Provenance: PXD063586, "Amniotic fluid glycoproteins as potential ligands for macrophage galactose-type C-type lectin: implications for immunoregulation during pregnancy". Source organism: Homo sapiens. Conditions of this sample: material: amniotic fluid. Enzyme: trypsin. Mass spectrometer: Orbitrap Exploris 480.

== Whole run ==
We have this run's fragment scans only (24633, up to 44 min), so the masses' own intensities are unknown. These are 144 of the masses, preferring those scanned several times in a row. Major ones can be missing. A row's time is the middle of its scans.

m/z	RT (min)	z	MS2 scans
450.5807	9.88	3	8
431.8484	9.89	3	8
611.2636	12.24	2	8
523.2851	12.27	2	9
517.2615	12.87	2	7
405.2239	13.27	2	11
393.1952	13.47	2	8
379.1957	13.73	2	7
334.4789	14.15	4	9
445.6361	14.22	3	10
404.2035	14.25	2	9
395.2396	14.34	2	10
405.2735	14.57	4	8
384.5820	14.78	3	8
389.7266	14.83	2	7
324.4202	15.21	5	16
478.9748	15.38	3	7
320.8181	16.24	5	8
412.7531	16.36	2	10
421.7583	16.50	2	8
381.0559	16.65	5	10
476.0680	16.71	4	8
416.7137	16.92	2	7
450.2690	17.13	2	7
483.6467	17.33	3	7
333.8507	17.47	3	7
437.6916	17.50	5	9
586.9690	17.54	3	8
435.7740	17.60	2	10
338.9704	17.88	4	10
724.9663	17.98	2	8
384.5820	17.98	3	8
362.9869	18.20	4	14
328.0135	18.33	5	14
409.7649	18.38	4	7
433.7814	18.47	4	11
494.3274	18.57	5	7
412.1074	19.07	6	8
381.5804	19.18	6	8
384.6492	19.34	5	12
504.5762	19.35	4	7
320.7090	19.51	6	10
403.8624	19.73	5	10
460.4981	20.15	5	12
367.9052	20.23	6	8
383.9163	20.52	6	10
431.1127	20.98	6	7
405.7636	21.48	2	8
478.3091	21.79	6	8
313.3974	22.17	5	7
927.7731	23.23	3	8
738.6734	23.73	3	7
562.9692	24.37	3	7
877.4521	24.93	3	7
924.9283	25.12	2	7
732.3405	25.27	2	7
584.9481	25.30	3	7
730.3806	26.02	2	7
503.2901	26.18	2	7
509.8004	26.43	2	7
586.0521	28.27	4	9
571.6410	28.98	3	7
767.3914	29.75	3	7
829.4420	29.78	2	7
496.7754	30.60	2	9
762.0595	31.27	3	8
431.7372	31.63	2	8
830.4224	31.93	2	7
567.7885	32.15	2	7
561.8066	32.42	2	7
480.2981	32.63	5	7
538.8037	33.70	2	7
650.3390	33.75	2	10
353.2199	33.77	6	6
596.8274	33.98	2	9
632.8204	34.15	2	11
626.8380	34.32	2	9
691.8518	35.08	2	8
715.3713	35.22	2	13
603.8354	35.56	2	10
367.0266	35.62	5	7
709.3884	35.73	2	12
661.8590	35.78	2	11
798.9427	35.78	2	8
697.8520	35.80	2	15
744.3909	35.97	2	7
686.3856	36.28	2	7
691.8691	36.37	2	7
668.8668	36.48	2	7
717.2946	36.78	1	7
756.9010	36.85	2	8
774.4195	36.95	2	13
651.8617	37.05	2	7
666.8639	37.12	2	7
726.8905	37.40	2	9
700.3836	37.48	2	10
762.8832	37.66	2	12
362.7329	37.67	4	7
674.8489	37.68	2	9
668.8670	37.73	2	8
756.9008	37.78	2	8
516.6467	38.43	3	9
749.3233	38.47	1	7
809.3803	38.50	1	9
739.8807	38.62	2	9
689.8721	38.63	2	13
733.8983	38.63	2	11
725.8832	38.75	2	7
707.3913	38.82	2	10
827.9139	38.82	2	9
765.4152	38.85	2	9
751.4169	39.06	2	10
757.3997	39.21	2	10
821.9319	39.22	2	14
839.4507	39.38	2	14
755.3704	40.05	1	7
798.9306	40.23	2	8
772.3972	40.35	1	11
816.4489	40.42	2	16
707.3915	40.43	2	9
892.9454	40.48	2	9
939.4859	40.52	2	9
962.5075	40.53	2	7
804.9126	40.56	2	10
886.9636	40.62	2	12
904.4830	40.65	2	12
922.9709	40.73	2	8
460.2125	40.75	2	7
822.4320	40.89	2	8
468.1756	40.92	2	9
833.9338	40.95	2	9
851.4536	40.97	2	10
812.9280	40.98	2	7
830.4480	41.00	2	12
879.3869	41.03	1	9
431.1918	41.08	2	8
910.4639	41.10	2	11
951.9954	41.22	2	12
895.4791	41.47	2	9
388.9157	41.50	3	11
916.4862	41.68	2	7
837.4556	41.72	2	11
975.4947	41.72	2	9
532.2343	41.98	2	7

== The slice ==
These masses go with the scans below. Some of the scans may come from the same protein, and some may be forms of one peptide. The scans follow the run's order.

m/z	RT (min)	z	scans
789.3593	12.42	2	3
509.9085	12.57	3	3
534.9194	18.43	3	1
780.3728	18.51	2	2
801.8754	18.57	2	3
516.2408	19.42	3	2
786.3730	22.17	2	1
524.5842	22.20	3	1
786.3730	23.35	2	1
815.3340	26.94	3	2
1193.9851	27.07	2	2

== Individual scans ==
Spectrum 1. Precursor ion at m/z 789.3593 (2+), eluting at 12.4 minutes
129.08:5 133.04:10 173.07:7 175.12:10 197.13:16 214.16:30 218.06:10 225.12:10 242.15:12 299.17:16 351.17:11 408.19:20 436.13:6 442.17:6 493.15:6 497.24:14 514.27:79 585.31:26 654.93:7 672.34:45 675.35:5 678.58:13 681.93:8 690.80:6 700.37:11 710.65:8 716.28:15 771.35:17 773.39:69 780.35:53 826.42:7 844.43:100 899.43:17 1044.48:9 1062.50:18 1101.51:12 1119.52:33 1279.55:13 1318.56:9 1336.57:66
Shortlist:
1. QLGC(cam)GW(diox)ATSAPGNAR - 90%
Identified fragments: y5 (514.27), y6 (585.31), y7 (672.34), y8 (773.39), y9 (844.43), y10 (1062.50), y11 (1119.52), y12 (1279.55), y13 (1336.57), b2 (242.15), b3 (299.17), y5-NH3 (497.24), y9-H2O (826.42), y10-H2O (1044.48), y11-H2O (1101.51), y13-H2O (1318.56), b2-NH3 (225.12), b4-NH3 (442.17), b6-H2O (716.28), a2 (214.16), parent-H2O 2+ (780.35), int. GC(cam) (218.06), int. C(cam)GW(diox) (436.13), int. GC(cam)GW(diox) (493.15), Imm-C(cam) (133.04)

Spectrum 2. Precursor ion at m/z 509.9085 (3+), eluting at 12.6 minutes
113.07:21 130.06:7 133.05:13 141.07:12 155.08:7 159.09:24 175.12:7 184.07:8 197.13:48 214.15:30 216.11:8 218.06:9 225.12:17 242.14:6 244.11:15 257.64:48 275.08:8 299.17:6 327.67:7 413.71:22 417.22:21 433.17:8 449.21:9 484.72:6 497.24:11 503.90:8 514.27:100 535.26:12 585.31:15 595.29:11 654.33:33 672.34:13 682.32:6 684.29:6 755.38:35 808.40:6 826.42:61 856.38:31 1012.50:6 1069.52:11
Compared with scan 1, the neutral mass is about 50.00 Da lighter. Recurring here: that scan's b3, y5 and y6. Shifted by that mass: scan 1's y10 to 1012.50, y11 to 1069.52.
Shortlist:
1. QLGC(cam)GWATS(-h2o)APGNAR - 50%
2. QLGC(cam)GWAT(-h2o)SAPGNAR - 40%
Too few site-determining ions to place the modification firmly.
Identified fragments for the leading candidate: y1 (175.12), y4 (417.22), y5 (514.27), y5 2+ (257.64), y6 (585.31), y7 (654.33), y7 2+ (327.67), y8 (755.38), y9 (826.42), y9 2+ (413.71), y10 (1012.50), y11 (1069.52), y11 2+ (535.26), b3 (299.17), y5-NH3 (497.24), y9-H2O (808.40), b2-NH3 (225.12), b6-H2O (684.29), b8-H2O (856.38), a2 (214.15), int. S(-h2o)A-CO (113.07), int. S(-h2o)A (141.07), int. PG (155.08), int. GW-CO (216.11), int. GC(cam) (218.06), int. GW (244.11), int. GC(cam)G (275.08), Imm-W (159.09)

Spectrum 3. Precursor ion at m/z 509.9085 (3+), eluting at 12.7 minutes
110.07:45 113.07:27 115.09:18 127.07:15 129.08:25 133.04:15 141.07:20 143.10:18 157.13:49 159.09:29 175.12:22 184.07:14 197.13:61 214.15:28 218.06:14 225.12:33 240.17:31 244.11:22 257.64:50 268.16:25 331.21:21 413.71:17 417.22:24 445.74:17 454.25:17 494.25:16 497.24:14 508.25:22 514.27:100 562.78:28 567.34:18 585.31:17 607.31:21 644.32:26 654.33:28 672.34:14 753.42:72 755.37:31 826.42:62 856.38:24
Shortlist:
1. QLGC(cam)GWAT(-h2o)SAPGNAR - 45%
2. QLGC(cam)GWATS(-h2o)APGNAR - 45%
Too few site-determining ions to place the modification firmly.
Identified fragments for the leading candidate: y1 (175.12), y4 (417.22), y5 (514.27), y5 2+ (257.64), y6 (585.31), y7 (672.34), y9 (826.42), y9 2+ (413.71), b8 (856.38), y5-NH3 (497.24), y7-H2O (654.33), b2-NH3 (225.12), int. GC(cam) (218.06), int. GW (244.11), Imm-C(cam) (133.04), Imm-W (159.09)

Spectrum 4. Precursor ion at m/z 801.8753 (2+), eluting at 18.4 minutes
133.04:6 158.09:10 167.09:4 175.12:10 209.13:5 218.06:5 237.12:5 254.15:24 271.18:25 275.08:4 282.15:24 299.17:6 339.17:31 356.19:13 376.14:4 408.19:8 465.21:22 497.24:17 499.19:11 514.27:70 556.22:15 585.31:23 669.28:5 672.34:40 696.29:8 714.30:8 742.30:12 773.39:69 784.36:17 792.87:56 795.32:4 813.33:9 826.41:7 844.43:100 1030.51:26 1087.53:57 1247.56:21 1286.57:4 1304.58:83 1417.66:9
Shortlist: unidentified

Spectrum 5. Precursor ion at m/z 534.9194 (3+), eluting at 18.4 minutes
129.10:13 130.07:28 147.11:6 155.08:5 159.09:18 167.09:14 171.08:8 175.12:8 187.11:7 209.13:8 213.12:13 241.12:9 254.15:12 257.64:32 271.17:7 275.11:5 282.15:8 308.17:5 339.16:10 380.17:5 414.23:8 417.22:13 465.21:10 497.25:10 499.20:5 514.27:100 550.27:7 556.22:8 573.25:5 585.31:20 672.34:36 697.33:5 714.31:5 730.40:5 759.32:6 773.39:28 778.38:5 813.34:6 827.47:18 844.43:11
Shortlist:
1. (cam)-QLGC(cam)GWATSAPGNAR - 45%
2. anything else - 55%
Identified fragments: y1 (175.12), y4 (417.22), y5 (514.27), y5 2+ (257.64), y6 (585.31), y7 (672.34), y8 (773.39), y9 (844.43), b5 (573.25), b6 (759.32), y5-NH3 (497.25), b2-NH3 (282.15), b3-NH3 (339.16), b4-NH3 (499.20), b5-NH3 (556.22), b7-NH3 (813.34), a2 (271.17), int. PG (155.08), Imm-W (159.09)

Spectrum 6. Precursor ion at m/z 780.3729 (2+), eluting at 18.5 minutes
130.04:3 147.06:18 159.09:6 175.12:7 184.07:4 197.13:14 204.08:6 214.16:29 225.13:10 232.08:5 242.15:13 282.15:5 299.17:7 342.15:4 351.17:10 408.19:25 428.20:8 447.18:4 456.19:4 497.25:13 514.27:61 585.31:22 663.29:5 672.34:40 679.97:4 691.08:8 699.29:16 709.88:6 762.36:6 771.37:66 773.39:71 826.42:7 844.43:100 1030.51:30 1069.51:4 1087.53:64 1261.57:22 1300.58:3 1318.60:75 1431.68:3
Against scan 1, the neutral mass is about 17.97 Da lighter. Recurring here: that scan's b2, b3, y5, y6, y7, y8 and y9. Moved by the same mass: scan 1's y12 to 1261.57, y13 to 1318.60.
Shortlist:
1. QLGC(pam)GWATSAPGNAR - 90%
Identified fragments: y1 (175.12), y5 (514.27), y6 (585.31), y7 (672.34), y8 (773.39), y9 (844.43), y10 (1030.51), y11 (1087.53), y12 (1261.57), y13 (1318.60), y14 (1431.68), b2 (242.15), b3 (299.17), y5-NH3 (497.25), y9-H2O (826.42), y11-H2O (1069.51), y13-H2O (1300.58), b2-NH3 (225.13), b3-NH3 (282.15), b4-NH3 (456.19), b6-NH3 (699.29), a2 (214.16), parent-H2O 2+ (771.37), int. GC(pam)-CO (204.08), int. GC(pam) (232.08), Imm-W (159.09)

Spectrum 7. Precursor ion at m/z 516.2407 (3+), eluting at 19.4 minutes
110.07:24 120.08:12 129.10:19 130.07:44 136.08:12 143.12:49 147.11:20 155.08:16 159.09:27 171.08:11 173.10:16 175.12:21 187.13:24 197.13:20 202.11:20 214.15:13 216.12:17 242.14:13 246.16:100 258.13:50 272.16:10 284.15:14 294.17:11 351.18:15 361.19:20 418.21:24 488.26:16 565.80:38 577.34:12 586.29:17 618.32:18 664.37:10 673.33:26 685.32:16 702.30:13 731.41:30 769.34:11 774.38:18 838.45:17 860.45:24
Shortlist:
1. QLGC(cam)GWATSAPGN(deam)AR - 99%
Identified fragments: y1 (175.12), y2 (246.16), y4 (418.21), y5 2+ (258.13), y6 (586.29), y7 (673.33), y8 (774.38), b6 (702.30), Imm-W (159.09)

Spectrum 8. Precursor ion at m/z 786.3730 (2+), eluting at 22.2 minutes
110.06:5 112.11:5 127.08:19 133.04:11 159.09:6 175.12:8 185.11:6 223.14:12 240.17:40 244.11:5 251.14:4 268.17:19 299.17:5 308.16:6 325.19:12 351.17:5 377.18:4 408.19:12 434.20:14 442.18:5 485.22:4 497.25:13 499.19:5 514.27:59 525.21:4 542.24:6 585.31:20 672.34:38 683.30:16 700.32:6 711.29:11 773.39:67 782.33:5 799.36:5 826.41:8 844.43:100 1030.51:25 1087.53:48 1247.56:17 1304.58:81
Compared with scan 1, this peptide measures about 5.97 Da lighter. Recurring here: scan 1's y5, y6, y7, y8 and y9.
Shortlist:
1. (+26)-QLGC(cam)GWATSAPGNAR - 55%
2. anything else - 45%
Identified fragments: y1 (175.12), y5 (514.27), y6 (585.31), y7 (672.34), y8 (773.39), y9 (844.43), y10 (1030.51), y11 (1087.53), y12 (1247.56), y13 (1304.58), b2 (268.17), b3 (325.19), b4 (485.22), b5 (542.24), b7 (799.36), y5-NH3 (497.25), y9-H2O (826.41), y14-H2O 2+ (700.32), b2-NH3 (251.14), b3-NH3 (308.16), b5-NH3 (525.21), b6-NH3 (711.29), b7-NH3 (782.33), a1 (127.08), a2 (240.17), Imm-C(cam) (133.04)

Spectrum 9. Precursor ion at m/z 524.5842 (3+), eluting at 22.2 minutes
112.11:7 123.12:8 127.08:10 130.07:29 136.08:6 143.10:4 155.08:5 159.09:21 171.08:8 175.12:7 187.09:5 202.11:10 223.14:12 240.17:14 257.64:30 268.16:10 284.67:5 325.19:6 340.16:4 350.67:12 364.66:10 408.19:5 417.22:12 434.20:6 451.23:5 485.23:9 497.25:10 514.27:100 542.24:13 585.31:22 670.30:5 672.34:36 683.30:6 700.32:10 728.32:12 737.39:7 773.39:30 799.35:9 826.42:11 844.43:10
Compared with scan 1, this peptide measures about 5.97 Da lighter. Recurring here: scan 1's y5, y6, y7, y8 and y9.
Shortlist:
1. (+26)-QLGC(cam)GWATSAPGNAR - 90%
Identified fragments: y1 (175.12), y4 (417.22), y5 (514.27), y5 2+ (257.64), y6 (585.31), y7 (672.34), y8 (773.39), y9 (844.43), b1 (155.08), b2 (268.16), b5 (542.24), b6 (728.32), b7 (799.35), y5-NH3 (497.25), y9-H2O (826.42), y14-H2O 2+ (700.32), a2 (240.17), int. APGN (340.16), Imm-W (159.09)

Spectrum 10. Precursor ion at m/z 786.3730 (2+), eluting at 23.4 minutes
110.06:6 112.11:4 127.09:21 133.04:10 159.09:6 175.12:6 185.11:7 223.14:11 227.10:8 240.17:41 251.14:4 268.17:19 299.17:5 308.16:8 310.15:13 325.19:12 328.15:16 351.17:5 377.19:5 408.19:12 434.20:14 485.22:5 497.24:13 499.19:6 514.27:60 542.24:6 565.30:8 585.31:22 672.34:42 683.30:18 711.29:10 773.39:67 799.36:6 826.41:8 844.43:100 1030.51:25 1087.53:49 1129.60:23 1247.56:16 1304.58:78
Same neutral mass as scan 9, in a different charge state. Recurring here: scan 9's b5, b7, y1, y5, y6, y7, y8 and y9.
Shortlist:
1. (+26)-QLGC(cam)GWATSAPGNAR - 80%
2. anything else - 20%
Identified fragments: y1 (175.12), y5 (514.27), y6 (585.31), y7 (672.34), y8 (773.39), y9 (844.43), y10 (1030.51), y11 (1087.53), y12 (1247.56), y13 (1304.58), b2 (268.17), b3 (325.19), b4 (485.22), b5 (542.24), b7 (799.36), y5-NH3 (497.24), y9-H2O (826.41), b2-NH3 (251.14), b3-NH3 (308.16), b6-NH3 (711.29), a1 (127.09), a2 (240.17), Imm-C(cam) (133.04)

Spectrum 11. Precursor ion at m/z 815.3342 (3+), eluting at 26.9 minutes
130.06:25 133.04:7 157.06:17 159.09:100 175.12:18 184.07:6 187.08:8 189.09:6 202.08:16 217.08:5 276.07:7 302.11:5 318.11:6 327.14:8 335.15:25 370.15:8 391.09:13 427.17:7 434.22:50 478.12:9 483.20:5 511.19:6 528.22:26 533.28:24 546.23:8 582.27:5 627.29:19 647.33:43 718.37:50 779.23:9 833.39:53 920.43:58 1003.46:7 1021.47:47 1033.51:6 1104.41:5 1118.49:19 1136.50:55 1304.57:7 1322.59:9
Shortlist:
1. (cam)-GSWGTVC(cam)DDSWDTSDANVVC(cam)R - 65%
2. anything else - 35%
Identified fragments: y2 (335.15), y3 (434.22), y5 (647.33), y6 (718.37), y7 (833.39), y8 (920.43), y9 (1021.47), y10 (1136.50), y11 (1322.59), b2 (202.08), b5 (546.23), y9-H2O (1003.46), y10-H2O (1118.49), y11-H2O (1304.57), b2-H2O (184.07), b3-H2O (370.15), b4-H2O (427.17), b5-H2O (528.22), b6-H2O (627.29), b10-H2O (1104.41), int. TS (189.09), int. DT (217.08), int. C(cam)D (276.07), int. WD (302.11), int. C(cam)DD (391.09), int. C(cam)DDS (478.12), Imm-C(cam) (133.04), Imm-W (159.09)

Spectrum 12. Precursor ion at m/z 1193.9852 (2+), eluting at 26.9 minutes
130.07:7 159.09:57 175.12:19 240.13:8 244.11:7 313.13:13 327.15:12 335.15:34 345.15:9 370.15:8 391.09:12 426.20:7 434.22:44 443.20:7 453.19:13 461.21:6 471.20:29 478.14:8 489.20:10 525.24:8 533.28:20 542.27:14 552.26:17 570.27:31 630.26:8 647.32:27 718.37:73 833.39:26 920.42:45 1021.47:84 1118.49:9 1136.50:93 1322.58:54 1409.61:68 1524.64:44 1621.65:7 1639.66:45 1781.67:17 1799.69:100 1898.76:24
Shortlist:
1. GSWGTVC(cam)DDSWDTSDANVVC(cam)R - 99%
Identified fragments: y1 (175.12), y2 (335.15), y3 (434.22), y5 (647.32), y6 (718.37), y7 (833.39), y8 (920.42), y9 (1021.47), y10 (1136.50), y11 (1322.58), y12 (1409.61), y13 (1524.64), y14 (1639.66), y15 (1799.69), y16 (1898.76), y10-H2O (1118.49), y14-H2O (1621.65), y15-H2O (1781.67), b3-H2O (313.13), b4-H2O (370.15), b5-H2O (471.20), b6-H2O (570.27), int. WGT-H2O (327.15), int. WGT (345.15), int. C(cam)DD (391.09), Imm-W (159.09)

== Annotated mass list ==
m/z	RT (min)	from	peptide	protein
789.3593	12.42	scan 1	QLGC(cam)GW(diox)ATSAPGNAR	DMBT1
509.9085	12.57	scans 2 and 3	QLGC(cam)GWATS(-h2o)APGNAR (site uncertain)	DMBT1
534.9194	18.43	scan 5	(cam)-QLGC(cam)GWATSAPGNAR (only a guess)	DMBT1, if the peptide is right
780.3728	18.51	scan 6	QLGC(pam)GWATSAPGNAR	DMBT1
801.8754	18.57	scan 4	unknown	-
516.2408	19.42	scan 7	QLGC(cam)GWATSAPGN(deam)AR	DMBT1
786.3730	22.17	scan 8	(+26)-QLGC(cam)GWATSAPGNAR (uncertain)	DMBT1, if the peptide is right
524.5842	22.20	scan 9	(+26)-QLGC(cam)GWATSAPGNAR	DMBT1
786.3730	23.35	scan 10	(+26)-QLGC(cam)GWATSAPGNAR (uncertain)	DMBT1, if the peptide is right
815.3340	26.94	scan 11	(cam)-GSWGTVC(cam)DDSWDTSDANVVC(cam)R (uncertain)	DMBT1, if the peptide is right
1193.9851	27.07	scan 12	GSWGTVC(cam)DDSWDTSDANVVC(cam)R	DMBT1

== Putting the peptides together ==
- Scans 1, 2, 3, 6, 7, 9 and 12: 2 peptides of Scavenger receptor cysteine-rich domain-containing protein DMBT1 (DMBT1, Q9UGM3). These scans cover residues 382-417 of its 2413 residues. Scans 5, 8, 10 and 11 may belong here too.